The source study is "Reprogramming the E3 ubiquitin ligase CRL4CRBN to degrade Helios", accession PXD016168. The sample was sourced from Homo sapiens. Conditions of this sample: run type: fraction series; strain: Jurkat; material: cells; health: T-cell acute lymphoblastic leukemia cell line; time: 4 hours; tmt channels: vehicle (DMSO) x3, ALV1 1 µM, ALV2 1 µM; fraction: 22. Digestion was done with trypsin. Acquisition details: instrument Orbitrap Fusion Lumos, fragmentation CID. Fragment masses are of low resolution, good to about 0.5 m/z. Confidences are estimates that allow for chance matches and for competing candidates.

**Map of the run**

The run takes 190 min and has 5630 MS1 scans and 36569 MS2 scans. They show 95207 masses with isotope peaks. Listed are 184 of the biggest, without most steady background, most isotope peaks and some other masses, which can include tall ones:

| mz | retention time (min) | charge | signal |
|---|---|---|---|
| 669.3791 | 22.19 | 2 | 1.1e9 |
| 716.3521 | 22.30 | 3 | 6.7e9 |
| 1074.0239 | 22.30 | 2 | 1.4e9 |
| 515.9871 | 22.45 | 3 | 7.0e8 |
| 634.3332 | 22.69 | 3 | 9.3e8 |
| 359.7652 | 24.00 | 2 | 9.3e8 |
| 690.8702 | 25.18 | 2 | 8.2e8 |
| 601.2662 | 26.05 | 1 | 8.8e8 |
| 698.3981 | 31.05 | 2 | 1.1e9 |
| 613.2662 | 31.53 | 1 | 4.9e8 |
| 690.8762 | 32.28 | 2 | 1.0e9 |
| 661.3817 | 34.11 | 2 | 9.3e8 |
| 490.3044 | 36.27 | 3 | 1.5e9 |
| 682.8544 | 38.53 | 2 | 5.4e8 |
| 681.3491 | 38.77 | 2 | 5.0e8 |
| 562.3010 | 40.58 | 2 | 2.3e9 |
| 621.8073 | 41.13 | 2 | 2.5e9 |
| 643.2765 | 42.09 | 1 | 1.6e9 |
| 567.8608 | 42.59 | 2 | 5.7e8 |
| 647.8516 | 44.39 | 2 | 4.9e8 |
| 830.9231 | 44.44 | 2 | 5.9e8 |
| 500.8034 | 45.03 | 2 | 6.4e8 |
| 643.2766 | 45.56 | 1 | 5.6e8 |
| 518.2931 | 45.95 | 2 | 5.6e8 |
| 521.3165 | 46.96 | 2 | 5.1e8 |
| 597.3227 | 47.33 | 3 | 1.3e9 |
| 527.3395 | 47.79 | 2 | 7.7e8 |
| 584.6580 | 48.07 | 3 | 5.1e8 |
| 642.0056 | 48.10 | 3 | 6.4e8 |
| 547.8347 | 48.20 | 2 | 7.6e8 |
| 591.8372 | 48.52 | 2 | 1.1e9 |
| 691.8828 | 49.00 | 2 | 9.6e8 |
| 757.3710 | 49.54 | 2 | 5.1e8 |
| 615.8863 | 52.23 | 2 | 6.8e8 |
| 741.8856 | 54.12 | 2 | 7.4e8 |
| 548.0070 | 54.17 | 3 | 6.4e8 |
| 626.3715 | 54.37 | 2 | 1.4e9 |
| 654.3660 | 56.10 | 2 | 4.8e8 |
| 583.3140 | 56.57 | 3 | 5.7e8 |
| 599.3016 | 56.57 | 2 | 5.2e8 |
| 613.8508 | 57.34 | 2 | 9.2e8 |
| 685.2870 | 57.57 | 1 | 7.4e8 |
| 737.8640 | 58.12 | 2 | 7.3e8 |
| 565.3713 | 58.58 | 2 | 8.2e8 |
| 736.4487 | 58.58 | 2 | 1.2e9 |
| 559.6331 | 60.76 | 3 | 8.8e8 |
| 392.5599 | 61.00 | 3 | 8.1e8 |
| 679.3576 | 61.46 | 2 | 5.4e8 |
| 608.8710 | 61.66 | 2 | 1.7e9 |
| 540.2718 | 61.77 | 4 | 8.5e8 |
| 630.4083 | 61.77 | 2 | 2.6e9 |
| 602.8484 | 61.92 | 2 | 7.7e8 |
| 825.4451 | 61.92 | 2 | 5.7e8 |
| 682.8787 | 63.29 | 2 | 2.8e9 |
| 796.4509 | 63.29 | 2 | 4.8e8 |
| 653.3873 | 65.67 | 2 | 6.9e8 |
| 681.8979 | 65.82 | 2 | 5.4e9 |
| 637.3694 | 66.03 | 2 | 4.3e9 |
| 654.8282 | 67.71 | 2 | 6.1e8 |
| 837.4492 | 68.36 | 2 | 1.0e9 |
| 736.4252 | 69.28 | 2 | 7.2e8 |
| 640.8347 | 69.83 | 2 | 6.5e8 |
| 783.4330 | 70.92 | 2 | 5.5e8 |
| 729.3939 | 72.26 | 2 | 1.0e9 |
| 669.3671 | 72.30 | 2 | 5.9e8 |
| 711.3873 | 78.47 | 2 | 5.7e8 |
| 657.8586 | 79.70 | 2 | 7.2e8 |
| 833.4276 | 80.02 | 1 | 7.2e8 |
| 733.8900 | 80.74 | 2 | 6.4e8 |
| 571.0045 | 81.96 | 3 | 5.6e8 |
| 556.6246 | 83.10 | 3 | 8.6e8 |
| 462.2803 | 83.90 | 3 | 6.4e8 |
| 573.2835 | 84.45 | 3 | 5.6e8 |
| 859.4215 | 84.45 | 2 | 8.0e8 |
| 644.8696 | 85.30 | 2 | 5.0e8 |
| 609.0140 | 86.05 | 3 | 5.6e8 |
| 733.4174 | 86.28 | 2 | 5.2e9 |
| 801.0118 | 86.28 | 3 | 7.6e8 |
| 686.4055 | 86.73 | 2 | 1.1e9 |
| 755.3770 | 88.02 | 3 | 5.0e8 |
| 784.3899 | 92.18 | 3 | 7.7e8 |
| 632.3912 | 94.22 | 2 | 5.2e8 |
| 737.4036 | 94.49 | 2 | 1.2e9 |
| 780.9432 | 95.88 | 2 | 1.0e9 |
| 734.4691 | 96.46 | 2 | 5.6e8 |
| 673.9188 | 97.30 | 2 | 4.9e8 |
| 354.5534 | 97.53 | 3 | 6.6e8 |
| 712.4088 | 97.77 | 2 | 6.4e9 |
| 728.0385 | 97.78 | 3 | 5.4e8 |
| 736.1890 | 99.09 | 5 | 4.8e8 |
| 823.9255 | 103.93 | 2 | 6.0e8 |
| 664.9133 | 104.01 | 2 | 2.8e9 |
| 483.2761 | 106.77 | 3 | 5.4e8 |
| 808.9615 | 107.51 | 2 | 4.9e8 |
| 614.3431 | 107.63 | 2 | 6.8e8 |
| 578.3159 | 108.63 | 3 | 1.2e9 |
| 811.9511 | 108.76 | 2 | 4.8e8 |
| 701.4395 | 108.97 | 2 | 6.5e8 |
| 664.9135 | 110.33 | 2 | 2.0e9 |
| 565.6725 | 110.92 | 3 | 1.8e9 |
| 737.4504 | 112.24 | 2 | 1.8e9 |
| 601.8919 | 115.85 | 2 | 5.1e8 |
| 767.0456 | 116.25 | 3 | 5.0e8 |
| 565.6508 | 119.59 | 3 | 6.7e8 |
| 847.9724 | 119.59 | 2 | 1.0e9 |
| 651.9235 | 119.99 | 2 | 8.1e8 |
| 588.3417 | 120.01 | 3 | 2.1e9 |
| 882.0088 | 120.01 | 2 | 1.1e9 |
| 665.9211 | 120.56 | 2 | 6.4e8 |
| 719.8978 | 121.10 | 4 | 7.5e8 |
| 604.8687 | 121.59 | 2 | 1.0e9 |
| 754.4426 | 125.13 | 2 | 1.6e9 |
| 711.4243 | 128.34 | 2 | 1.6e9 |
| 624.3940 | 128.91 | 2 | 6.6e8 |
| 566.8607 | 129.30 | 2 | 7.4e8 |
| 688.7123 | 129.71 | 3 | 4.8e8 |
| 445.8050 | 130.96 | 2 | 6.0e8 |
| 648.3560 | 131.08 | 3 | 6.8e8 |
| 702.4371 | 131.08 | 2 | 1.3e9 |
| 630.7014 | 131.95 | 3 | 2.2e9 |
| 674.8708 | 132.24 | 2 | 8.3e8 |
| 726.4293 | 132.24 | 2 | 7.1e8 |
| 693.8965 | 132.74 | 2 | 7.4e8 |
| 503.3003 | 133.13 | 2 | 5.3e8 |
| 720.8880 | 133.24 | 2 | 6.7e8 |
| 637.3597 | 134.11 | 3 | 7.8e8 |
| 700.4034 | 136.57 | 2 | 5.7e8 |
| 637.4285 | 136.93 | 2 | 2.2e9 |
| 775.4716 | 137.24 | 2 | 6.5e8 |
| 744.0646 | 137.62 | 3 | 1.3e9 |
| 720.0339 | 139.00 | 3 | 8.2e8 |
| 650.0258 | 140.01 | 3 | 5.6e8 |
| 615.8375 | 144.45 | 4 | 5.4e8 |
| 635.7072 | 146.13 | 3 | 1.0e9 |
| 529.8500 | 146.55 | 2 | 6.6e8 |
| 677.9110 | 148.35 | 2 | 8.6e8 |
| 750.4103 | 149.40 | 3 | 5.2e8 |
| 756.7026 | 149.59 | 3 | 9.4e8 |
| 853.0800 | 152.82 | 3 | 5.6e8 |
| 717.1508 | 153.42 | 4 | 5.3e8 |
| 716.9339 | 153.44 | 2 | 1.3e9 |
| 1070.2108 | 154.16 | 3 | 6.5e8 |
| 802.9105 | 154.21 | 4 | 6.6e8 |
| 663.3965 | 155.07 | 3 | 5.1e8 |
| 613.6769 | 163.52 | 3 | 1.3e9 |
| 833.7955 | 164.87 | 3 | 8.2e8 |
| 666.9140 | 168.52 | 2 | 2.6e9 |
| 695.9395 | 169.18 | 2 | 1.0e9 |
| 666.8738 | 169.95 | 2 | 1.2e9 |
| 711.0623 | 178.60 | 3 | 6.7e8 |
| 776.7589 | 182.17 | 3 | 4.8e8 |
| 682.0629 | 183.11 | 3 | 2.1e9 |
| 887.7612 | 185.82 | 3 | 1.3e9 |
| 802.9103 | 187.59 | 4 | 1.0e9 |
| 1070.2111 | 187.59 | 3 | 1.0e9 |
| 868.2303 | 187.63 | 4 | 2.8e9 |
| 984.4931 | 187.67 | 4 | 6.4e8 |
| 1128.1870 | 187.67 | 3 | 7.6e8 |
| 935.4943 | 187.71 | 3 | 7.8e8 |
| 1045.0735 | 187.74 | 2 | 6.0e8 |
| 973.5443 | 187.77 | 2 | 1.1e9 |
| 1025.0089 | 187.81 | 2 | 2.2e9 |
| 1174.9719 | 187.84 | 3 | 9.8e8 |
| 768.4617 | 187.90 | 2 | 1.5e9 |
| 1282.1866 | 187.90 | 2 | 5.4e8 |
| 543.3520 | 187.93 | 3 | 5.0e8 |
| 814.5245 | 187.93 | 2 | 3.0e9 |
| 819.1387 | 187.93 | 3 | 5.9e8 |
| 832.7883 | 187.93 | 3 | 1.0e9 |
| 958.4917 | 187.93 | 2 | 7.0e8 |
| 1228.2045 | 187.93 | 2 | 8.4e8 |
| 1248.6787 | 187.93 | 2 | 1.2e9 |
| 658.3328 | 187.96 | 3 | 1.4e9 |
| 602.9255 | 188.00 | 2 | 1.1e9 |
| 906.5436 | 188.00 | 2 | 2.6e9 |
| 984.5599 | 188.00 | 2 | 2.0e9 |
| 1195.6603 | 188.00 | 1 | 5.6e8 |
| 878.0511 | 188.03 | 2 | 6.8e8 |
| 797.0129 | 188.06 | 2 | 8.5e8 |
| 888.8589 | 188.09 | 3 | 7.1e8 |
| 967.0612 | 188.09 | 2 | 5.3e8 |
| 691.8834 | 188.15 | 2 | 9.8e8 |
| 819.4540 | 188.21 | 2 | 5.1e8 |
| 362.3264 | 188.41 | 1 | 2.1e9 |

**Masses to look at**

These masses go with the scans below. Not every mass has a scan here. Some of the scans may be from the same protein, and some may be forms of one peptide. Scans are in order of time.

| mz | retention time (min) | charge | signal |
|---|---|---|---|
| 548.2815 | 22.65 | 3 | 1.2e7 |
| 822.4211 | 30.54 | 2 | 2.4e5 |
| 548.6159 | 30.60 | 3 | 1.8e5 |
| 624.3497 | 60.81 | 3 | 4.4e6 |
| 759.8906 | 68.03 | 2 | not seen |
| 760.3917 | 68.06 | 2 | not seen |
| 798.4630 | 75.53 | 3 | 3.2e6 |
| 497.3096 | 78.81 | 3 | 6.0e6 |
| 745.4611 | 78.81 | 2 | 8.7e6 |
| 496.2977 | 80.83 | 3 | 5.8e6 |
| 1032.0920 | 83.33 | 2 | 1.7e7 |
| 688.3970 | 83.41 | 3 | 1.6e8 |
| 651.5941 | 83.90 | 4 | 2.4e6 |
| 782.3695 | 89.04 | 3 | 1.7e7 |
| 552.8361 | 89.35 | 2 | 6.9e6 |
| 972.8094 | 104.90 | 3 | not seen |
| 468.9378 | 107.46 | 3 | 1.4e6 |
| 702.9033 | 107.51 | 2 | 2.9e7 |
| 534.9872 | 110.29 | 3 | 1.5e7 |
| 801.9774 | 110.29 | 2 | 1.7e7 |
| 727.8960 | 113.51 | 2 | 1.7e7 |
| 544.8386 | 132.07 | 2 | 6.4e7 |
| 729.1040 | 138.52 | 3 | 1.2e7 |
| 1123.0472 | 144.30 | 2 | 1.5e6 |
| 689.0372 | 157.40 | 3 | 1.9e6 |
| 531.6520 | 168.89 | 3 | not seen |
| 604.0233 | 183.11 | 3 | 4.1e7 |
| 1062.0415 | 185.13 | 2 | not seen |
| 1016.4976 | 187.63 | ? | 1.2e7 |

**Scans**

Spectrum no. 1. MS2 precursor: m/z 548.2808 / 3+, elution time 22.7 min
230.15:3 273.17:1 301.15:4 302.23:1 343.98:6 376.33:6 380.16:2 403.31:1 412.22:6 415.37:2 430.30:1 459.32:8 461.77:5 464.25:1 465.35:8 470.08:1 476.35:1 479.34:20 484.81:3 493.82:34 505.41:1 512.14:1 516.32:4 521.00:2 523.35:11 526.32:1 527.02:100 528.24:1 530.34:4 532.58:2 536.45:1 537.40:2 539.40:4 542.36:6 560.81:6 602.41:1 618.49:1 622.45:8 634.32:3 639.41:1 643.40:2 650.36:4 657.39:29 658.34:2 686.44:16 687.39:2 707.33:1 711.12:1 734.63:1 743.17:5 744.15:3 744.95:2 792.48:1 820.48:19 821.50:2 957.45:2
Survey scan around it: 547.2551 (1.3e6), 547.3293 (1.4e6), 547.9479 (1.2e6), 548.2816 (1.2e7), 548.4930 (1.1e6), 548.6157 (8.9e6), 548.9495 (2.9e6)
Best candidate: [TMT6plex]-NPSEYHYM[Oxidation]K[TMT6plex]
How sure: confident
Also possible: -
Source protein: Ribonuclease P protein subunit p14 (RPP14, O95059)
Marked peaks: 343.98 (y3++) | 376.33 (y1+) | 412.22 (y4++) | 479.34 (b6++) | 493.82 (y5++) | 523.35 (y2+) | 542.36 (parent-H2O+++) | 560.81 (b7++) | 634.32 (b8++) | 650.36 (y8++) | 657.39 (b4+) | 658.34 (b4+ iso1) | 686.44 (y3+) | 687.39 (y3+ iso1) | 820.48 (b5+) | 821.50 (b5+ iso1) | 957.45 (b6+)

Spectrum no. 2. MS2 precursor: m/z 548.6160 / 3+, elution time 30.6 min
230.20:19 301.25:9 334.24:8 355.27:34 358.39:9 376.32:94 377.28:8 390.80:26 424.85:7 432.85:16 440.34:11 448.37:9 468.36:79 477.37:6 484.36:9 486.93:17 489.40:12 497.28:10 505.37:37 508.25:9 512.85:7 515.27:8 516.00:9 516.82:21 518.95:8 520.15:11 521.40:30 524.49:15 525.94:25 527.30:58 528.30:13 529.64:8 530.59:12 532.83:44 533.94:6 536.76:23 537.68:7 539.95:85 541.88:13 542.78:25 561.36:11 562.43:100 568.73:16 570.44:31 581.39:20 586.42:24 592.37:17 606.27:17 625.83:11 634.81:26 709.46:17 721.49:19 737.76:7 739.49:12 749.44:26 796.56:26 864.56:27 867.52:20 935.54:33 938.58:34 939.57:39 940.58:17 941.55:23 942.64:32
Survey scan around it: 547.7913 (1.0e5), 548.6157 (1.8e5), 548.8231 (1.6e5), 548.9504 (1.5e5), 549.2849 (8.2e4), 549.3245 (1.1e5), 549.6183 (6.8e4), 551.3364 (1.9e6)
Best candidate: [TMT6plex]-EQVYDAM[Oxidation]GEK[TMT6plex]
How sure: confident
Also possible: -
Source protein: Nuclear autoantigenic sperm protein (NASP, P49321)
Marked peaks: 355.27 (y4++) | 376.32 (y1+) | 377.28 (y1+ iso1) | 390.80 (y5++) | 432.85 (b5++) | 448.37 (y6++) | 468.36 (b6++) | 505.37 (y2+) | 529.64 (y7++) | 532.83 (b7-H2O++) | 541.88 (b7++) | 542.78 (parent-H2O+++) | 561.36 (b8-H2O++) | 562.43 (y3+) | 570.44 (b8++) | 586.42 (b3+) | 625.83 (b9-H2O++) | 634.81 (b9++) | 709.46 (y4+) | 721.49 (a4+) | 749.44 (b4+) | 864.56 (b5+) | 935.54 (b6+)

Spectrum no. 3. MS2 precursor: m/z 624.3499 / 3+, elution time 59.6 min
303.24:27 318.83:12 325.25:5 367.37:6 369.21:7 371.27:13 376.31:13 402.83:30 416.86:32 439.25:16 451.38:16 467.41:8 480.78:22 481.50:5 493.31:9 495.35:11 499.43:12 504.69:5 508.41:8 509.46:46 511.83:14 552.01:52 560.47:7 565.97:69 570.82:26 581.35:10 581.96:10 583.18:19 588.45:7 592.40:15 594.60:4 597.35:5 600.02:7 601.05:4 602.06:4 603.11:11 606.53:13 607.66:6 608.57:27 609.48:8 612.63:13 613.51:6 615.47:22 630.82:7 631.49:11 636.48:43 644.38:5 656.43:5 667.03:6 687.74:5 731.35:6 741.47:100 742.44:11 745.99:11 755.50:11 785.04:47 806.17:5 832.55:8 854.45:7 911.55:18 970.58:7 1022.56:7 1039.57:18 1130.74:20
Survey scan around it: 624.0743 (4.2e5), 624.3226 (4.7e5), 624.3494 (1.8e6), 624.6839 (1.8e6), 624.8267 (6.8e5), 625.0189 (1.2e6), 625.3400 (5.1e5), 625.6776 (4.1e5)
Best candidate: [TMT6plex]-LGVHPVQGLPPEDQR
How sure: confident
Also possible: -
Source protein: Deoxyribonuclease TATDN3 (TATDN3, Q17R31)
Marked peaks: 303.24 (y2+) | 318.83 (b4++) | 367.37 (b5++) | 371.27 (y6++) | 416.86 (b6++) | 480.78 (b7++) | 499.43 (b3+) | 509.46 (b8++) | 565.97 (b9++) | 636.48 (b4+) | 644.38 (y5+) | 741.47 (y6+) | 742.44 (y6+ iso1) | 785.04 (b13++) | 832.55 (b6+) | 854.45 (y7+) | 911.55 (y8+) | 1022.56 (y9-NH3+) | 1039.57 (y9+) | 1130.74 (b9+)

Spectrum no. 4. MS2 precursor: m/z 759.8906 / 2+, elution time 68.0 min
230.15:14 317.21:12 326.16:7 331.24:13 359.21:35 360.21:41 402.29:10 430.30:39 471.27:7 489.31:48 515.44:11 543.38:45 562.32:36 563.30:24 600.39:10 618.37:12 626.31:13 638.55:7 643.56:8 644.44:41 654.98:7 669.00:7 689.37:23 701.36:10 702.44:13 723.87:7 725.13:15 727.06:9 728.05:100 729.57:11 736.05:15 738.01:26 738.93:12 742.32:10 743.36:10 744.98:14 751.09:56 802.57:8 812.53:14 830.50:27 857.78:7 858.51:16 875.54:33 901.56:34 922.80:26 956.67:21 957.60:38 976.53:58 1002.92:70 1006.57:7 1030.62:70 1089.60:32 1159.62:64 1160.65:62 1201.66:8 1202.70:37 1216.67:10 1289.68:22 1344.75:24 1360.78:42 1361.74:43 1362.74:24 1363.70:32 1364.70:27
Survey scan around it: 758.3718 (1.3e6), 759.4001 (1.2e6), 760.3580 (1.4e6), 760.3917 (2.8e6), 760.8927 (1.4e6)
Best candidate: [TMT6plex]-EALTWAEEGQR
How sure: confident
Also possible: -
Source protein: Puratrophin-1 (PLEKHG4, Q58EX7)
Marked peaks: 331.24 (a1+) | 359.21 (b1+) | 360.21 (y3+) | 402.29 (a2+) | 430.30 (b2+) | 471.27 (y4-H2O+) | 489.31 (y4+) | 515.44 (a3+) | 543.38 (b3+) | 600.39 (y5-H2O+) | 618.37 (y5+) | 626.31 (b4-H2O+) | 644.44 (b4+) | 689.37 (y6+) | 751.09 (parent-H2O++) | 802.57 (a5+) | 812.53 (b5-H2O+) | 830.50 (b5+) | 858.51 (y7-NH3+) | 875.54 (y7+) | 901.56 (b6+) | 976.53 (y8+) | 1030.62 (b7+) | 1089.60 (y9+) | 1159.62 (b8+) | 1160.65 (y10+) | 1216.67 (b9+) | 1344.75 (b10+)

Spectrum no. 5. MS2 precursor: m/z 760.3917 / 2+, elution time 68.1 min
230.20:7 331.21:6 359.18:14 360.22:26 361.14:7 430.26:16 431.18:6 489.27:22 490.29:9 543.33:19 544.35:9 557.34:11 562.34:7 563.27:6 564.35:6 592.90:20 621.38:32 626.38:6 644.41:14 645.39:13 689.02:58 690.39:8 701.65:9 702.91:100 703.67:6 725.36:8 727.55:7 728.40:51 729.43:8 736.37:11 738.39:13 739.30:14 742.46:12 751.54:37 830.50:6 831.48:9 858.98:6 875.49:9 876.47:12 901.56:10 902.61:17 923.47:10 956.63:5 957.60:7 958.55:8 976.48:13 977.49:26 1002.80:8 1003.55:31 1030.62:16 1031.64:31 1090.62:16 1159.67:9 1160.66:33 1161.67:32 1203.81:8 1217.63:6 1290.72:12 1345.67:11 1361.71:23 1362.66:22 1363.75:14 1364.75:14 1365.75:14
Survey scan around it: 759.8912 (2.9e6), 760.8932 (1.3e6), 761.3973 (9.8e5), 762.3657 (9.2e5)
Best candidate: [TMT6plex]-EALTWAEEGQR isolated at M+1
How sure: confident
Also possible: -
Source protein: Puratrophin-1 (PLEKHG4, Q58EX7)
Marked peaks: 331.21 (a1+) | 359.18 (b1+) | 360.22 (y3+) | 361.14 (y3+ iso1) | 430.26 (b2+) | 431.18 (b2+ iso1) | 489.27 (y4+) | 490.29 (y4+ iso1) | 543.33 (b3+) | 544.35 (b3+ iso1) | 626.38 (b4-H2O+) | 644.41 (b4+) | 830.50 (b5+) | 875.49 (y7+) | 901.56 (b6+) | 958.55 (y8-H2O+) | 976.48 (y8+) | 1030.62 (b7+) | 1159.67 (b8+) | 1160.66 (y10+)

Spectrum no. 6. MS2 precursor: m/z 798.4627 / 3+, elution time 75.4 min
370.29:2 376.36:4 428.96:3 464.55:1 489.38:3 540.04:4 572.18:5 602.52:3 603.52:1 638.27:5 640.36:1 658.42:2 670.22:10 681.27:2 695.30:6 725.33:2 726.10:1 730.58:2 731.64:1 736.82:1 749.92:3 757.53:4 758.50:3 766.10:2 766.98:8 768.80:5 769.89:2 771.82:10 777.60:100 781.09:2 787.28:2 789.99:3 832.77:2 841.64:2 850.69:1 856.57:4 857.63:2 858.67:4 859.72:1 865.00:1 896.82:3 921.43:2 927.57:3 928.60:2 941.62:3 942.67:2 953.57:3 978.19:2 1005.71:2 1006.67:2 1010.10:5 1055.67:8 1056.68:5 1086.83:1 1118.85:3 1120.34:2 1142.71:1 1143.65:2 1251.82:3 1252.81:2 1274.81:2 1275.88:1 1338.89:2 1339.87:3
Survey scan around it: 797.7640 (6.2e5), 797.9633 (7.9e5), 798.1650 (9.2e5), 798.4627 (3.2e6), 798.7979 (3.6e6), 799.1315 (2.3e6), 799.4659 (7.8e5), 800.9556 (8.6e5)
Best candidate: [TMT6plex]-AAGQTVVAQPVHM[Oxidation]QQLLK[TMT6plex]
How sure: confident
Also possible: -
Source protein: E1A-binding protein p400 (EP400, Q96L91)
Marked peaks: 376.36 (y1+) | 489.38 (y2+) | 602.52 (y3+) | 603.52 (y3+ iso1) | 658.42 (b5+) | 670.22 (y9++) | 757.53 (b6+) | 758.50 (b6+ iso1) | 856.57 (b7+) | 857.63 (b7+ iso1) | 858.67 (y5+) | 859.72 (y5+ iso1) | 896.82 (b15++) | 927.57 (b8+) | 928.60 (b8+ iso1) | 1055.67 (b9+) | 1056.68 (b9+ iso1) | 1251.82 (b11+) | 1252.81 (b11+ iso1) | 1338.89 (y9+)

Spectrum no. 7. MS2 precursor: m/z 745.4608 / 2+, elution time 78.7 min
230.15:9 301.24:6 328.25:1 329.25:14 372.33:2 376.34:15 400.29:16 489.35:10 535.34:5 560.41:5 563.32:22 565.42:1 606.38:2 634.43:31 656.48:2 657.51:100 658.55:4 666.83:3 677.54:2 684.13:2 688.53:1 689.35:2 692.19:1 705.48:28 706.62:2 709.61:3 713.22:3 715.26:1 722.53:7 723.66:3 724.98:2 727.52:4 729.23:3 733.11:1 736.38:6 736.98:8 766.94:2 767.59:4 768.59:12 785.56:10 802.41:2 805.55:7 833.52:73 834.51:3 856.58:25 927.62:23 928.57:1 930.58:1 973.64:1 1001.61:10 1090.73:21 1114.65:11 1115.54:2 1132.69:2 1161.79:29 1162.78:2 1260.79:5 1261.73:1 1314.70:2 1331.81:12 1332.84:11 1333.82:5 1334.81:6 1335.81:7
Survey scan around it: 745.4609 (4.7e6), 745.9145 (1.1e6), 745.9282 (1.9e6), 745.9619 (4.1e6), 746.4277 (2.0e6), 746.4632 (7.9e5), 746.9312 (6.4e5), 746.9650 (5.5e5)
Best candidate: [TMT6plex]-VAYAAQPALK[TMT6plex]
How sure: confident
Also possible: -
Source protein: E1A-binding protein p400 (EP400, Q96L91)
Marked peaks: 301.24 (a1+) | 329.25 (b1+) | 372.33 (a2+) | 376.34 (y1+) | 400.29 (b2+) | 489.35 (y2+) | 535.34 (a3+) | 560.41 (y3+) | 563.32 (b3+) | 606.38 (a4+) | 634.43 (b4+) | 657.51 (y4+) | 658.55 (y4+ iso1) | 677.54 (a5+) | 705.48 (b5+) | 706.62 (b5+ iso1) | 767.59 (y5-H2O+) | 768.59 (y5-NH3+) | 785.56 (y5+) | 805.55 (a6+) | 833.52 (b6+) | 834.51 (b6+ iso1) | 856.58 (y6+) | 927.62 (y7+) | 928.57 (y7+ iso1) | 930.58 (b7+) | 1001.61 (b8+) | 1090.73 (y8+) | 1114.65 (b9+) | 1115.54 (b9+ iso1) | 1161.79 (y9+) | 1162.78 (y9+ iso1)

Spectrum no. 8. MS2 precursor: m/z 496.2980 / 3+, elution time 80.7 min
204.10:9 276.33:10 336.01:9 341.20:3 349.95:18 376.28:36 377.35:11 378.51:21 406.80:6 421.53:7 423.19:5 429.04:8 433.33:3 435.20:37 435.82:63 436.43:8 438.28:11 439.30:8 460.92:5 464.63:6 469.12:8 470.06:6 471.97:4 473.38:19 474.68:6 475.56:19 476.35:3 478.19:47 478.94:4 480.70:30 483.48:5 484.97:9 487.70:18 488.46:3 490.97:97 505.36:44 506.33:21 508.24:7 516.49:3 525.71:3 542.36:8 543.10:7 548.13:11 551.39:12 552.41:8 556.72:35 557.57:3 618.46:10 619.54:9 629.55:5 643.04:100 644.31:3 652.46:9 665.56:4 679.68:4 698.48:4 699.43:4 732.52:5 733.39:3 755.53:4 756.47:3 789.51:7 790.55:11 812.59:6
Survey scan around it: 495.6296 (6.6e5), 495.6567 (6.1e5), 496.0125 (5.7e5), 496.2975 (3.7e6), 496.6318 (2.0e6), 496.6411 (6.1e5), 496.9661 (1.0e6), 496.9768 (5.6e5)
Best candidate: [TMT6plex]-AHLFGNLEK[TMT6plex]
How sure: confident
Also possible: -
Source protein: Puratrophin-1 (PLEKHG4, Q58EX7)
Marked peaks: 276.33 (b3++) | 349.95 (b4++) | 376.28 (y1+) | 377.35 (y1+ iso1) | 378.51 (b5++) | 435.20 (b6++) | 438.28 (b2+) | 505.36 (y2+) | 551.39 (b3+) | 556.72 (b8++) | 618.46 (y3+) | 698.48 (b4+) | 732.52 (y4+) | 755.53 (b5+) | 789.51 (y5+)

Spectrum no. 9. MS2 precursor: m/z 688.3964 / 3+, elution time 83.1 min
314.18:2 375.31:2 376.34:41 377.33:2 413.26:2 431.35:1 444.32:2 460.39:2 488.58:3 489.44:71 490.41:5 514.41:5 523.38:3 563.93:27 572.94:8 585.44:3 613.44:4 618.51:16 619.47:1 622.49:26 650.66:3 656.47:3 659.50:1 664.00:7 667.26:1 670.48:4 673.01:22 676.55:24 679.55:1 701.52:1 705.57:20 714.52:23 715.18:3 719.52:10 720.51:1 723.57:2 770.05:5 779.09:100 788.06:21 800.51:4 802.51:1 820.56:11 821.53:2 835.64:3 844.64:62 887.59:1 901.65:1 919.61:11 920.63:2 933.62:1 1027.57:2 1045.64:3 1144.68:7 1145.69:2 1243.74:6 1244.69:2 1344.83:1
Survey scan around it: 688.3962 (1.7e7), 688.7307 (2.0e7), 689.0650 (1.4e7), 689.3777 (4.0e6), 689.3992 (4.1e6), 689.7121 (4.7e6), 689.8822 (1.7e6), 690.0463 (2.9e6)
Best candidate: [TMT6plex]-GGLQSQSGTVVTTEIK[TMT6plex]
How sure: confident
Also possible: -
Source protein: Transcription factor 12 (TCF12, Q99081)
Marked peaks: 376.34 (y1+) | 377.33 (y1+ iso1) | 489.44 (y2+) | 490.41 (y2+ iso1) | 514.41 (b9-H2O++) | 523.38 (b9++) | 563.93 (b10-H2O++) | 572.94 (b10++) | 585.44 (b4+) | 613.44 (b11-H2O++) | 618.51 (y3+) | 619.47 (y3+ iso1) | 622.49 (b11++) | 664.00 (b12-H2O++) | 673.01 (b12++) | 714.52 (b13-H2O++) | 719.52 (y4+) | 720.51 (y4+ iso1) | 779.09 (b14-H2O++) | 788.06 (b14++) | 800.51 (b6+) | 820.56 (y5+) | 821.53 (y5+ iso1) | 835.64 (b15-H2O++) | 844.64 (b15++) | 919.61 (y6+) | 920.63 (y6+ iso1) | 1045.64 (b9+) | 1144.68 (b10+) | 1145.69 (b10+ iso1) | 1243.74 (b11+) | 1244.69 (b11+ iso1) | 1344.83 (b12+)

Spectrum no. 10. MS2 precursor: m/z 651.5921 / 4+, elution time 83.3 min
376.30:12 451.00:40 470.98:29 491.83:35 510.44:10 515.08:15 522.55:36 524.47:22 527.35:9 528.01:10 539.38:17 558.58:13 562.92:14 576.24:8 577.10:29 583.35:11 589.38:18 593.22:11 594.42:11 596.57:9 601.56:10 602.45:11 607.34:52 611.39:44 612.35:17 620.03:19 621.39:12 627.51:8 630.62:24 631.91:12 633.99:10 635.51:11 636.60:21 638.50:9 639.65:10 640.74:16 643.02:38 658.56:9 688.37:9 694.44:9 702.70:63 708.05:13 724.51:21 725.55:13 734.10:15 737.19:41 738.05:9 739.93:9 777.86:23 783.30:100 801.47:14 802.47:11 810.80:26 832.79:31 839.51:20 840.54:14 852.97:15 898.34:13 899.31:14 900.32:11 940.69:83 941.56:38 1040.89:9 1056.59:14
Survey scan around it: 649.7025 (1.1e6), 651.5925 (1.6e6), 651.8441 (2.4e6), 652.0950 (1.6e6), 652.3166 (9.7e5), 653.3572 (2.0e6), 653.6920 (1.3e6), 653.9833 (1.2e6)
Best candidate: [TMT6plex]-K[TMT6plex]PTDGASSSN[Deamidated]C[Carbamidomethyl]VTDISHLVR
How sure: likely
Also possible: -
Source protein: Nuclear autoantigenic sperm protein (NASP, P49321), if the peptide is right
Marked peaks: 451.00 (b4++) | 515.08 (b6++) | 524.47 (y4+) | 558.58 (b7++) | 594.42 (y5-NH3+) | 607.34 (y17+++) | 611.39 (y5+) | 612.35 (y5+ iso1) | 702.70 (b10++) | 724.51 (y6+) | 725.55 (y6+ iso1) | 783.30 (b11++) | 832.79 (b12++) | 839.51 (y7+) | 840.54 (y7+ iso1) | 940.69 (b14++ or y8+)

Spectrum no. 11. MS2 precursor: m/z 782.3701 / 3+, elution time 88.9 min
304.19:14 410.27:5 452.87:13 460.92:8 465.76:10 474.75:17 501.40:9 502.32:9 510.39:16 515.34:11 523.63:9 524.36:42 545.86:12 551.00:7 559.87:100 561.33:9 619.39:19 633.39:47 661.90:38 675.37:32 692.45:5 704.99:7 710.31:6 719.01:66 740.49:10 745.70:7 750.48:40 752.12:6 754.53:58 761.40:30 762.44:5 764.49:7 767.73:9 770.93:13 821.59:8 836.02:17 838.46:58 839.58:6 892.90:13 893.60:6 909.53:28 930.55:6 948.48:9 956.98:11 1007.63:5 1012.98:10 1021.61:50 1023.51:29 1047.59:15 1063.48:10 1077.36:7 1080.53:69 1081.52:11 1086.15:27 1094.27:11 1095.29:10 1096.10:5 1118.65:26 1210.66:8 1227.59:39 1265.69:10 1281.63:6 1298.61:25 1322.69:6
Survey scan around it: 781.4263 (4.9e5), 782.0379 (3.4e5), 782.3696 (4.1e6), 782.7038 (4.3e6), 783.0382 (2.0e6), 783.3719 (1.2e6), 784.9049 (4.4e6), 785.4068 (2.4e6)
Best candidate: [TMT6plex]-RDC[Carbamidomethyl]WTVAFGNAYNQEER
How sure: confident
Also possible: -
Source protein: Dynein axonemal assembly factor 10 (DNAAF10, Q96MX6)
Marked peaks: 304.19 (y2+) | 474.75 (b5++) | 501.40 (b2+) | 524.36 (b6++) | 559.87 (b7++) | 561.33 (y4+) | 633.39 (a3+ or b8++) | 661.90 (b9++) | 675.37 (y5+) | 719.01 (b10++) | 754.53 (b11++) | 836.02 (b12++) | 838.46 (y6+) | 839.58 (y6+ iso1) | 892.90 (b13++) | 909.53 (y7+) | 930.55 (b5-H2O+) | 948.48 (b5+) | 956.98 (b14++) | 1021.61 (b15++) | 1023.51 (y8+) | 1047.59 (b6+) | 1063.48 (y9-NH3+) | 1080.53 (y9+) | 1081.52 (y9+ iso1) | 1086.15 (b16++) | 1118.65 (b7+) | 1210.66 (y10-NH3+) | 1227.59 (y10+) | 1265.69 (b8+) | 1281.63 (y11-NH3+) | 1298.61 (y11+) | 1322.69 (b9+)

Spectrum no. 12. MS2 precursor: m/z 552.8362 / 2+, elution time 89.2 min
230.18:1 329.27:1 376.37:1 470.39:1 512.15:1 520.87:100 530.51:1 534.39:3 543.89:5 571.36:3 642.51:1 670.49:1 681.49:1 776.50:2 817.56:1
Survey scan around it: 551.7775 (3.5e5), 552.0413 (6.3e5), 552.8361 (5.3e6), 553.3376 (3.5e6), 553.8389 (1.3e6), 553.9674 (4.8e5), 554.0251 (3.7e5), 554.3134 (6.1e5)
Best candidate: [TMT6plex]-VLEVM[Oxidation]LR
How sure: probable
Also possible: -
Source protein: TELO2-interacting protein 1 homolog (TTI1, O43156)
Marked peaks: 329.27 (b1+) | 534.39 (y4+) | 543.89 (parent-H2O++) | 571.36 (b3+) | 670.49 (b4+) | 776.50 (y6+) | 817.56 (b5+)

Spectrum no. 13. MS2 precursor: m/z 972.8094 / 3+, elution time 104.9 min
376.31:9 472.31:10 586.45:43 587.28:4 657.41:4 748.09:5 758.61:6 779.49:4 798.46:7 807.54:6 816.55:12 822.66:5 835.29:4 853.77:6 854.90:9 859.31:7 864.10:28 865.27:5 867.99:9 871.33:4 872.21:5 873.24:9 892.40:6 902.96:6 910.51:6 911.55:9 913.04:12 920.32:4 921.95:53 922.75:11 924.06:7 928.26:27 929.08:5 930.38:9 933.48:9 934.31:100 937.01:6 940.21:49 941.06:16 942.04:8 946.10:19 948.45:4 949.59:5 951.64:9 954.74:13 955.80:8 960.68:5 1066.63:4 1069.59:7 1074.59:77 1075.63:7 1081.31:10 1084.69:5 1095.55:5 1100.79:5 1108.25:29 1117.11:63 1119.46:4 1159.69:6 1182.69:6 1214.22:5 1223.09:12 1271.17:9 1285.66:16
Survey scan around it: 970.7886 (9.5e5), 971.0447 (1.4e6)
Best candidate: [TMT6plex]-EIPFNEDPNPNTHSSGPST[Phospho]PLK[TMT6plex]
How sure: likely
Also possible: [TMT6plex]-EIPFNEDPNPNTHSSGPS[Phospho]TPLK[TMT6plex] [unlikely]
The peaks do not settle the modification site.
Source protein: C2 domain-containing protein 5 (C2CD5, Q86YS7)
Marked peaks, assuming the first: 376.31 (y1+) | 472.31 (b2+) | 586.45 (y3+) | 587.28 (y3+ iso1) | 816.55 (y13++) | 867.99 (b13++) | 873.24 (y15-H3PO4++ or y14++) | 910.51 (y7-H3PO4+) | 911.55 (b14++) | 913.04 (y15-H2O++) | 921.95 (y15++) | 933.48 (y6-H2O+) | 940.21 (parent-H3PO4+++) | 946.10 (b15-H2O++) | 951.64 (y6+) | 1074.59 (b7+) | 1084.69 (y9-H3PO4+) | 1095.55 (y8+) | 1117.11 (b19-H3PO4++) | 1182.69 (y9+) | 1223.09 (y20++) | 1285.66 (b9+)

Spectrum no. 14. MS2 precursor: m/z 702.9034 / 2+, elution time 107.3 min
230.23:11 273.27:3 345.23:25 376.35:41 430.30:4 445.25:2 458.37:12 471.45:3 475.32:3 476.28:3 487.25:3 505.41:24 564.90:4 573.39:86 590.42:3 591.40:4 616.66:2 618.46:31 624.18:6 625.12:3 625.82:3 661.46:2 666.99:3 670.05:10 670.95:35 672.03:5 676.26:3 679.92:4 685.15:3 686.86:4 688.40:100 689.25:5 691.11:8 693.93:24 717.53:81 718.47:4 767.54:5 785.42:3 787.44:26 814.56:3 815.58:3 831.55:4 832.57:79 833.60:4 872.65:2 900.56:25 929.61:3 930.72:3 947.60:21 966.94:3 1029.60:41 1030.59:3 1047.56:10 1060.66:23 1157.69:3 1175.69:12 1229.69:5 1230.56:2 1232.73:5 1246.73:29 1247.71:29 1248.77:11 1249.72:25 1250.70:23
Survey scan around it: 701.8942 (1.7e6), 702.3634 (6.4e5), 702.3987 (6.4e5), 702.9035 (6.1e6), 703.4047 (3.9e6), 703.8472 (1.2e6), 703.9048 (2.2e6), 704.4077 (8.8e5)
Best candidate: [TMT6plex]-DLDDVLEK[TMT6plex]
How sure: confident
Also possible: -
Source protein: Deoxyribonuclease TATDN3 (TATDN3, Q17R31)
Marked peaks: 345.23 (b1+) | 376.35 (y1+) | 430.30 (a2+) | 458.37 (b2+) | 505.41 (y2+) | 573.39 (b3+) | 618.46 (y3+) | 688.40 (b4+) | 689.25 (b4+ iso1) | 693.93 (parent-H2O++) | 717.53 (y4+) | 718.47 (y4+ iso1) | 787.44 (b5+) | 814.56 (y5-H2O+) | 815.58 (y5-NH3+) | 832.57 (y5+) | 833.60 (y5+ iso1) | 872.65 (a6+) | 900.56 (b6+) | 929.61 (y6-H2O+) | 947.60 (y6+) | 1029.60 (b7+) | 1030.59 (b7+ iso1) | 1060.66 (y7+)

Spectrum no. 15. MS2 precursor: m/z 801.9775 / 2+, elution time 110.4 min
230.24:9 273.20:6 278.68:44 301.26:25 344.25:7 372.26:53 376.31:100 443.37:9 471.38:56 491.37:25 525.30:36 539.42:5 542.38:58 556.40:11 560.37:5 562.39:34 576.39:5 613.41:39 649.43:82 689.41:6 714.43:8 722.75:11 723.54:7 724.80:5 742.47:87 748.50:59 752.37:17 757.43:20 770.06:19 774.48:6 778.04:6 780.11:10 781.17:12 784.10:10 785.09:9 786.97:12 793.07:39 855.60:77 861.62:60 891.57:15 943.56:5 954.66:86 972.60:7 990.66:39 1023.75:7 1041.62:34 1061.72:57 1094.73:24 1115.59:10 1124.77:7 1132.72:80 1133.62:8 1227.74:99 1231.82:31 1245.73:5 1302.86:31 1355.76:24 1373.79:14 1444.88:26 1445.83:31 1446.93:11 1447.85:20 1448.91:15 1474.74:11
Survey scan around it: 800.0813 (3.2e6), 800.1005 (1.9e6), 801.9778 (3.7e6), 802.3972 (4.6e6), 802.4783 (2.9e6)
Best candidate: [TMT6plex]-AAVAAELVSADK[TMT6plex]
How sure: confident
Also possible: -
Source protein: Nuclear autoantigenic sperm protein (NASP, P49321)
Marked peaks: 273.20 (a1+) | 301.26 (b1+) | 344.25 (a2+) | 372.26 (b2+) | 376.31 (y1+) | 443.37 (a3+) | 471.38 (b3+) | 491.37 (y2+) | 542.38 (b4+) | 562.39 (y3+) | 613.41 (b5+) | 649.43 (y4+) | 742.47 (b6+) | 748.50 (y5+) | 793.07 (parent-H2O++) | 855.60 (b7+) | 861.62 (y6+) | 954.66 (b8+) | 972.60 (y7-H2O+) | 990.66 (y7+) | 1023.75 (b9-H2O+) | 1041.62 (b9+) | 1061.72 (y8+) | 1094.73 (b10-H2O+) | 1115.59 (y9-NH3+) | 1132.72 (y9+) | 1133.62 (y9+ iso1) | 1227.74 (b11+) | 1231.82 (y10+) | 1302.86 (y11+)

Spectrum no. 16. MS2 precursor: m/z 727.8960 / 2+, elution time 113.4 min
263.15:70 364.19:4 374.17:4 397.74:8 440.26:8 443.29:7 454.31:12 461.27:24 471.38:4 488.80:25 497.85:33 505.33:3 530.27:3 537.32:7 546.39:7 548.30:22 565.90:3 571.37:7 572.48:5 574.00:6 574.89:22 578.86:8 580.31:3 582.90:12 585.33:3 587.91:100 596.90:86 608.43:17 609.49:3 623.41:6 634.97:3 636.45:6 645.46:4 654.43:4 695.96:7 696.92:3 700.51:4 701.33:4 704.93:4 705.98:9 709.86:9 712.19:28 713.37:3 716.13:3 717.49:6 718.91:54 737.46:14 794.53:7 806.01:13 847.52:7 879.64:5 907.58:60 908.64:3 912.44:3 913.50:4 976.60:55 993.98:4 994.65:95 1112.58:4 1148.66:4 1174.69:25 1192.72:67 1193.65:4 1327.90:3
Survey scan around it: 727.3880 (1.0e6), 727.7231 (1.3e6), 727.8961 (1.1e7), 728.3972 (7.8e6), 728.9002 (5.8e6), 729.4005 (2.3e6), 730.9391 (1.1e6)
Best candidate: [TMT6plex]-LGAHEGLSPTPF
How sure: confident
Also possible: -
Source protein: Transcription factor 12 (TCF12, Q99081)
Marked peaks: 263.15 (y2+) | 364.19 (y3+) | 397.74 (b6++) | 454.31 (b7++ or b3-NH3+) | 461.27 (y4+) | 471.38 (b3+) | 488.80 (b8-H2O++) | 497.85 (b8++) | 530.27 (y5-H2O+) | 548.30 (y5+) | 596.90 (b10++) | 608.43 (b4+) | 609.49 (b4+ iso1) | 700.51 (y7-H2O+) | 718.91 (parent-H2O++) | 737.46 (b5+) | 794.53 (b6+) | 847.52 (y8+) | 879.64 (a7+) | 907.58 (b7+) | 908.64 (b7+ iso1) | 976.60 (b8-H2O+) | 994.65 (b8+) | 1112.58 (y11+) | 1174.69 (b10-H2O+) | 1192.72 (b10+) | 1193.65 (b10+ iso1)

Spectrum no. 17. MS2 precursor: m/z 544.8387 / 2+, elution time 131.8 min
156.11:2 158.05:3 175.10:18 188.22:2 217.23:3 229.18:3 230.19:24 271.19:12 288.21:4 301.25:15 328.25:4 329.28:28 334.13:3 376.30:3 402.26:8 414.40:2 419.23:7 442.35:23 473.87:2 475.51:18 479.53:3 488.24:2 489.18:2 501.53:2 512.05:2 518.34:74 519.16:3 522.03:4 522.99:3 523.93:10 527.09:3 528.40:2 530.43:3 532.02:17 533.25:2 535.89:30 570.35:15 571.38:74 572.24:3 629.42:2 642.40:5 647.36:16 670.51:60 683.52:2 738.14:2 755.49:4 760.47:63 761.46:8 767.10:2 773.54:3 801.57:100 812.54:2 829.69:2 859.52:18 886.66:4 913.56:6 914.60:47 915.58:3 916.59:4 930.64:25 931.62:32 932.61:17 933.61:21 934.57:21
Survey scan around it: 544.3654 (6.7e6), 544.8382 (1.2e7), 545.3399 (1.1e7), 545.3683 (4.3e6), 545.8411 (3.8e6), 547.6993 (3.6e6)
Against scan 12, the neutral mass is about 15.99 Da lighter. The peaks in common include that scan's b1+, b3+ and b4+. Shifted by that mass: that scan's b5+ to 801.57, y4+ to 518.34, y6+ to 760.47.
Best candidate: [TMT6plex]-VLEVMLR
How sure: confident
Also possible: -
Source protein: TELO2-interacting protein 1 homolog (TTI1, O43156)
Marked peaks: 158.05 (y1-NH3+) | 175.10 (y1+) | 271.19 (y2-NH3+) | 288.21 (y2+) | 301.25 (a1+) | 329.28 (b1+) | 402.26 (y3-NH3+) | 414.40 (a2+) | 419.23 (y3+) | 442.35 (b2+) | 518.34 (y4+) | 519.16 (y4+ iso1) | 535.89 (parent-H2O++) | 571.38 (b3+) | 572.24 (b3+ iso1) | 629.42 (y5-H2O+) | 647.36 (y5+) | 670.51 (b4+) | 760.47 (y6+) | 761.46 (y6+ iso1) | 773.54 (a5+) | 801.57 (b5+) | 886.66 (a6+) | 914.60 (b6+) | 915.58 (b6+ iso1)

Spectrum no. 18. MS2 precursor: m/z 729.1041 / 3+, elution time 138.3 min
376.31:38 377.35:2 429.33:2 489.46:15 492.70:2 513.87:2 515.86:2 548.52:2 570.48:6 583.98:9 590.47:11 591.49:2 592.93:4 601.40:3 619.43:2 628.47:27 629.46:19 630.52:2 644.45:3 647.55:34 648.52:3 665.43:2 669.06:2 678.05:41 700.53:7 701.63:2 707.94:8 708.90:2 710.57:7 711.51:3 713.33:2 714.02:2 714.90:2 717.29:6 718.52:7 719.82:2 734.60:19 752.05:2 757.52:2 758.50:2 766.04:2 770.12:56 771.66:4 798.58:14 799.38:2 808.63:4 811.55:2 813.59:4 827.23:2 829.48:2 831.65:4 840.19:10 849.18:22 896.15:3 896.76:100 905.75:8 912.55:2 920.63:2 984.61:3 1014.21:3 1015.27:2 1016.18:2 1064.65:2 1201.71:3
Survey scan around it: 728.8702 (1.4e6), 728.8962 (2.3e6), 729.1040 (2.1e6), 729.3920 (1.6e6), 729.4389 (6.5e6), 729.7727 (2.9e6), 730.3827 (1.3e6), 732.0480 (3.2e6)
Best candidate: [TMT6plex]-AQPAITTGGSAAVLAGTIK[TMT6plex]
How sure: confident
Also possible: -
Source protein: E1A-binding protein p400 (EP400, Q96L91)
Marked peaks: 376.31 (y1+) | 377.35 (y1+ iso1) | 489.46 (y2+) | 583.98 (b11-H2O++) | 590.47 (y3+) | 591.49 (y3+ iso1) | 592.93 (b11++) | 628.47 (b12++ or y12-H2O++) | 647.55 (y4+) | 648.52 (y4+ iso1) | 678.05 (b13++) | 700.53 (y5-H2O+) | 701.63 (y5-H2O+ iso1) | 710.57 (b5+) | 711.51 (b5+ iso1) | 718.52 (y5+) | 734.60 (b14++) | 770.12 (b15++) | 798.58 (b16++) | 811.55 (b6+) | 813.59 (y6-H2O+) | 831.65 (y6+) | 840.19 (b17-H2O++) | 849.18 (b17++) | 896.76 (b18-H2O++) | 905.75 (b18++) | 912.55 (b7+)

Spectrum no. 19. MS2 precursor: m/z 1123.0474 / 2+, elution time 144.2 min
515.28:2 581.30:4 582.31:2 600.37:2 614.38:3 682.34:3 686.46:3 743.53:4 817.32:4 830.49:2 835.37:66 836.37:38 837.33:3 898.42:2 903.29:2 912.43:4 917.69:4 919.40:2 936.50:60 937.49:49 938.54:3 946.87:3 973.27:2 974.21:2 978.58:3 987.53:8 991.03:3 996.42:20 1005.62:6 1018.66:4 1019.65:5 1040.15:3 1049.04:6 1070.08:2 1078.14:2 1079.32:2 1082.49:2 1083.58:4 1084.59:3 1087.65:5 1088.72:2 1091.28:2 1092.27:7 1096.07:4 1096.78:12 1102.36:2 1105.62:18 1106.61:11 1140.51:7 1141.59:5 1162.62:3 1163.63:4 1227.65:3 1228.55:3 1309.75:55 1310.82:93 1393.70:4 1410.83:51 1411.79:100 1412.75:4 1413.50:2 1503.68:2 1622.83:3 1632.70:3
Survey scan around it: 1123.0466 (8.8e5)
Best candidate: [TMT6plex]-ATLVESSTSGFTPGGGGSSVSM
How sure: probable
Also possible: -
Source protein: Nuclear autoantigenic sperm protein (NASP, P49321)
Marked peaks: 515.28 (b3+) | 743.53 (b5+) | 830.49 (b6+) | 835.37 (y10+) | 836.37 (y10+ iso1) | 917.69 (b7+) | 936.50 (y11+) | 1018.66 (b8+) | 1083.58 (y12+) | 1084.59 (y12+ iso1) | 1087.65 (b9-H2O+) | 1088.72 (b9-H2O+ iso1) | 1105.62 (b9+) | 1106.61 (b9+ iso1) | 1140.51 (y13+) | 1141.59 (y13+ iso1) | 1162.62 (b10+) | 1227.65 (y14+) | 1228.55 (y14+ iso1) | 1309.75 (b11+) | 1410.83 (b12+)

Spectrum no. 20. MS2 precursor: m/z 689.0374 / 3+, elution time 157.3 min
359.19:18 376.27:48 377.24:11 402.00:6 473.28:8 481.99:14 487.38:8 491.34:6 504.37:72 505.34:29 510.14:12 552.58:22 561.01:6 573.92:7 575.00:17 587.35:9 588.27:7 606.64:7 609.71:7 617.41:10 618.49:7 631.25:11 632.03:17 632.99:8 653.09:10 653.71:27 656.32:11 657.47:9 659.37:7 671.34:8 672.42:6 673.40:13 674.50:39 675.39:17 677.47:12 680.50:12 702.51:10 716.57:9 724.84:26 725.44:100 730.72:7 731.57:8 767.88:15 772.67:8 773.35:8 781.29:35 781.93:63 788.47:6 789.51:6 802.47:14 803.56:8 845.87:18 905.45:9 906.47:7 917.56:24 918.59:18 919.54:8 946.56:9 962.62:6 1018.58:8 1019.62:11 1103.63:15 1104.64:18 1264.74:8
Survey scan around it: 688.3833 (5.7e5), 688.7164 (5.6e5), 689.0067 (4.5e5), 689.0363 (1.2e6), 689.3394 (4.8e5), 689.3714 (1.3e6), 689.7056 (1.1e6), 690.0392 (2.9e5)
Best candidate: [TMT6plex]-MILDSQWC[Carbamidomethyl]QGLQK[TMT6plex]
How sure: confident
Also possible: -
Source protein: Membrane-associated guanylate kinase, WW and PDZ domain-containing protein 3 (MAGI3, Q5TCQ9)
Marked peaks: 376.27 (y1+) | 377.24 (y1+ iso1) | 402.00 (y5++) | 481.99 (y6++) | 487.38 (y2-NH3+) | 504.37 (y2+) | 505.34 (y2+ iso1) | 552.58 (b7++) | 575.00 (y7++) | 587.35 (b3+) | 617.41 (y3+) | 673.40 (y9-H2O++) | 674.50 (y4+) | 675.39 (y4+ iso1) | 702.51 (b4+) | 724.84 (b10++) | 781.29 (b11++) | 789.51 (b5+) | 802.47 (y5+) | 803.56 (y5+ iso1) | 917.56 (b6+) | 918.59 (b6+ iso1) | 962.62 (y6+) | 1103.63 (b7+)

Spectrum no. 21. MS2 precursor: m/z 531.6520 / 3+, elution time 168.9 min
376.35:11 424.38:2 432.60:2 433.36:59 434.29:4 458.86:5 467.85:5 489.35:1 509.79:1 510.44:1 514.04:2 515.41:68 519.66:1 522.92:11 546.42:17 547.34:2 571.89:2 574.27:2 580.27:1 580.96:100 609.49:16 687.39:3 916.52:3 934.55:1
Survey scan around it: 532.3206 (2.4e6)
Best candidate: [TMT6plex]-AFQEAASLLGK[TMT6plex]
How sure: confident
Also possible: -
Source protein: Nuclear autoantigenic sperm protein (NASP, P49321)
Marked peaks: 376.35 (y1+) | 433.36 (y2+) | 434.29 (y2+ iso1) | 458.86 (b7-H2O++) | 467.85 (b7++) | 515.41 (b8-H2O++) | 546.42 (y3+) | 547.34 (y3+ iso1) | 580.96 (b9++) | 609.49 (b10++) | 687.39 (b4-H2O+) | 916.52 (b7-H2O+) | 934.55 (b7+)

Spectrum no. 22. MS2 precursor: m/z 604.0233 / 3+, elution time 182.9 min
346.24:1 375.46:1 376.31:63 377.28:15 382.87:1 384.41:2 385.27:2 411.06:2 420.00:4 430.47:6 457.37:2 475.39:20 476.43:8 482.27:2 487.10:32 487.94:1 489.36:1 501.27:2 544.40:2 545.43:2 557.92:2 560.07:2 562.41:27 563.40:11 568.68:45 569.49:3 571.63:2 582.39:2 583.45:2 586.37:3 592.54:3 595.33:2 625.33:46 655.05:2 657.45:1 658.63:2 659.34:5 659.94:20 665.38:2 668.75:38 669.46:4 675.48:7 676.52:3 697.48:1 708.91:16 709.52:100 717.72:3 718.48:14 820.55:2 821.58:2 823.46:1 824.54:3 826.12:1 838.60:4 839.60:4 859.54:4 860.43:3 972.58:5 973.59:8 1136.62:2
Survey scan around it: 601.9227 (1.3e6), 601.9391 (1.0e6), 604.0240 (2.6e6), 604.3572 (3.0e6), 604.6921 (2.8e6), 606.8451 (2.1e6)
Best candidate: [TMT6plex]-VADAC[Carbamidomethyl]LIYLSVK[TMT6plex]
How sure: confident
Also possible: -
Source protein: TELO2-interacting protein 1 homolog (TTI1, O43156)
Marked peaks: 376.31 (y1+) | 377.28 (y1+ iso1) | 420.00 (y5++) | 430.47 (b6++) | 475.39 (y2+) | 487.10 (b7++) | 544.40 (y3-H2O+) | 562.41 (y3+) | 563.40 (y3+ iso1) | 568.68 (b8++) | 586.37 (b4+) | 625.33 (b9++) | 668.75 (b10++) | 675.48 (y4+) | 676.52 (y4+ iso1) | 708.91 (b11-H2O++) | 838.60 (y5+) | 859.54 (b6+) | 972.58 (b7+)

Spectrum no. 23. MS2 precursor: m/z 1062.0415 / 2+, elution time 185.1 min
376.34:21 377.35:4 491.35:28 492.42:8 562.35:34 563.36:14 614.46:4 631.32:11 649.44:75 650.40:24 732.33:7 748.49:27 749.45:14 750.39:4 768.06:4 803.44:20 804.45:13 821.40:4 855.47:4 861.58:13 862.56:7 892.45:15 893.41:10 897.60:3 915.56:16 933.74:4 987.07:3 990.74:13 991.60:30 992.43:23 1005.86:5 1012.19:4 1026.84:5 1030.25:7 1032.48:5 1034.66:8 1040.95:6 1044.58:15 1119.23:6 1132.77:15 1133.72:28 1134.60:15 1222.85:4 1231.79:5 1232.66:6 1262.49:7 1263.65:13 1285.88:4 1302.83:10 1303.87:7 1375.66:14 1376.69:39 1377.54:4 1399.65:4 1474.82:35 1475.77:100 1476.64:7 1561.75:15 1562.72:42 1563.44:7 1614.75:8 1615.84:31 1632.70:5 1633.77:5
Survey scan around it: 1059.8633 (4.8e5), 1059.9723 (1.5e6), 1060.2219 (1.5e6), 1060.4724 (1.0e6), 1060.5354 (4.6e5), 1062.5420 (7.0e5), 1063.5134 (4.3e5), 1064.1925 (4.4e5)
Against scan 15, the neutral mass is about 520.13 Da heavier. Recurring here: scan 15's y3+, y4+, y5+, y6+, y7+, y9+, y10+ and y11+. Shifted by that mass: that scan's b1+ to 821.40 (b8+ here), b2+ to 892.45 (b9+ here), b3+ to 991.60 (b10+ here), b5+ to 1133.72 (b12+ here), b6+ to 1262.49 (b13+ here).
Best candidate: [Acetyl]-AM[Oxidation]ESTATAAVAAELVSADK[TMT6plex]
How sure: confident
Also possible: -
Source protein: Nuclear autoantigenic sperm protein (NASP, P49321)
Marked peaks: 376.34 (y1+) | 377.35 (y1+ iso1) | 491.35 (y2+) | 492.42 (y2+ iso1) | 562.35 (y3+) | 563.36 (y3+ iso1) | 631.32 (b6-H2O+) | 649.44 (y4+) | 650.40 (y4+ iso1) | 732.33 (b7-H2O+) | 748.49 (y5+) | 749.45 (y5+ iso1) | 750.39 (b7+) | 803.44 (b8-H2O+) | 804.45 (b8-H2O+ iso1) | 821.40 (b8+) | 861.58 (y6+) | 862.56 (y6+ iso1) | 892.45 (b9+) | 893.41 (b9+ iso1) | 990.74 (y7+) | 991.60 (b10+) | 992.43 (b10+ iso1) | 1044.58 (b11-H2O+ or y8-NH3+) | 1132.77 (y9+) | 1133.72 (b12+) | 1134.60 (b12+ iso1) | 1231.79 (y10+) | 1262.49 (b13+) | 1285.88 (y11-NH3+) | 1302.83 (y11+) | 1303.87 (y11+ iso1) | 1375.66 (b14+) | 1474.82 (y13+) | 1561.75 (b16+) | 1614.75 (b17-H2O+) | 1632.70 (b17+) | 1633.77 (b17+ iso1)

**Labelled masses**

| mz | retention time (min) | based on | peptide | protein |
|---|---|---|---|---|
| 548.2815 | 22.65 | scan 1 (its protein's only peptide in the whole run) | [TMT6plex]-NPSEYHYM[Oxidation]K[TMT6plex] | RPP14 (rests on one peptide) |
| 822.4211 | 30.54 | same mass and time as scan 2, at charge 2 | [TMT6plex]-EQVYDAM[Oxidation]GEK[TMT6plex] | NASP |
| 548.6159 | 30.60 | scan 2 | [TMT6plex]-EQVYDAM[Oxidation]GEK[TMT6plex] | NASP |
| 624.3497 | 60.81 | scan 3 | [TMT6plex]-LGVHPVQGLPPEDQR | TATDN3 |
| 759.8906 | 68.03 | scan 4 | [TMT6plex]-EALTWAEEGQR | PLEKHG4 |
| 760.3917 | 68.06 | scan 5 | [TMT6plex]-EALTWAEEGQR isolated at M+1 | PLEKHG4 |
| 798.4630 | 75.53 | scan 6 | [TMT6plex]-AAGQTVVAQPVHM[Oxidation]QQLLK[TMT6plex] | EP400 |
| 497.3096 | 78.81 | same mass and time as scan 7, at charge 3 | [TMT6plex]-VAYAAQPALK[TMT6plex] | EP400 |
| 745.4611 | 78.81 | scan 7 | [TMT6plex]-VAYAAQPALK[TMT6plex] | EP400 |
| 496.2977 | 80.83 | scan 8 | [TMT6plex]-AHLFGNLEK[TMT6plex] | PLEKHG4 |
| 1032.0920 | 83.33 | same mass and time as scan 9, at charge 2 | [TMT6plex]-GGLQSQSGTVVTTEIK[TMT6plex] | TCF12 |
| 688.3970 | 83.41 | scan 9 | [TMT6plex]-GGLQSQSGTVVTTEIK[TMT6plex] | TCF12 |
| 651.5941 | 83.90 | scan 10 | [TMT6plex]-K[TMT6plex]PTDGASSSN[Deamidated]C[Carbamidomethyl]VTDISHLVR (uncertain) | NASP, if the peptide is right |
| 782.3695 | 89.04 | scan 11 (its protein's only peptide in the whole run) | [TMT6plex]-RDC[Carbamidomethyl]WTVAFGNAYNQEER | DNAAF10 (rests on one peptide) |
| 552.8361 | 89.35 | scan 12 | [TMT6plex]-VLEVM[Oxidation]LR | TTI1 |
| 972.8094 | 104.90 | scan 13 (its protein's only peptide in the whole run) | [TMT6plex]-EIPFNEDPNPNTHSSGPST[Phospho]PLK[TMT6plex] (site uncertain) | C2CD5 (rests on one peptide) |
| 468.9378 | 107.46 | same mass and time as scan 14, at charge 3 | [TMT6plex]-DLDDVLEK[TMT6plex] | TATDN3 |
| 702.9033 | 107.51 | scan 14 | [TMT6plex]-DLDDVLEK[TMT6plex] | TATDN3 |
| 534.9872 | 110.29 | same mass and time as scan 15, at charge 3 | [TMT6plex]-AAVAAELVSADK[TMT6plex] | NASP |
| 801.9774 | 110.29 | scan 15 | [TMT6plex]-AAVAAELVSADK[TMT6plex] | NASP |
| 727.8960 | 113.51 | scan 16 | [TMT6plex]-LGAHEGLSPTPF | TCF12 |
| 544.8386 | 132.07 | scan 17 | [TMT6plex]-VLEVMLR | TTI1 |
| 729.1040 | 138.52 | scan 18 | [TMT6plex]-AQPAITTGGSAAVLAGTIK[TMT6plex] | EP400 |
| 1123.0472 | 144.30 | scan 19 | [TMT6plex]-ATLVESSTSGFTPGGGGSSVSM | NASP |
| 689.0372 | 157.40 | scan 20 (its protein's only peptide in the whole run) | [TMT6plex]-MILDSQWC[Carbamidomethyl]QGLQK[TMT6plex] | MAGI3 (rests on one peptide) |
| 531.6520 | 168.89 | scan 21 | [TMT6plex]-AFQEAASLLGK[TMT6plex] | NASP |
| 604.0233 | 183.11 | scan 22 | [TMT6plex]-VADAC[Carbamidomethyl]LIYLSVK[TMT6plex] | TTI1 |
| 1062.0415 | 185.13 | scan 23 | [Acetyl]-AM[Oxidation]ESTATAAVAAELVSADK[TMT6plex] | NASP |
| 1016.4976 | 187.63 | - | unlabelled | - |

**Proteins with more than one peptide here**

- Scans 2, 15, 19, 21 and 23: 5 peptides of Nuclear autoantigenic sperm protein (NASP, P49321). These scans cover residues 2-20, 65-75, 145-154 and 672-693 of its 788 residues. Scan 10 may belong here too.
- Scans 3 and 14: 2 peptides of Deoxyribonuclease TATDN3 (TATDN3, Q17R31). These scans cover residues 23-30 and 67-81 of its 274 residues.
- Scans 4, 5 and 8: 2 peptides of Puratrophin-1 (PLEKHG4, Q58EX7). These scans cover residues 564-574 and 776-784 of its 1191 residues.
- Scans 6, 7 and 18: 3 peptides of E1A-binding protein p400 (EP400, Q96L91). These scans cover residues 2599-2617, 2951-2968 and 3009-3018 of its 3159 residues.
- Scans 9 and 16: 2 peptides of Transcription factor 12 (TCF12, Q99081). These scans cover residues 91-102 and 504-519 of its 682 residues.
- Scans 12, 17 and 22: 2 peptides of TELO2-interacting protein 1 homolog (TTI1, O43156). These scans cover residues 718-724 and 1007-1018 of its 1089 residues.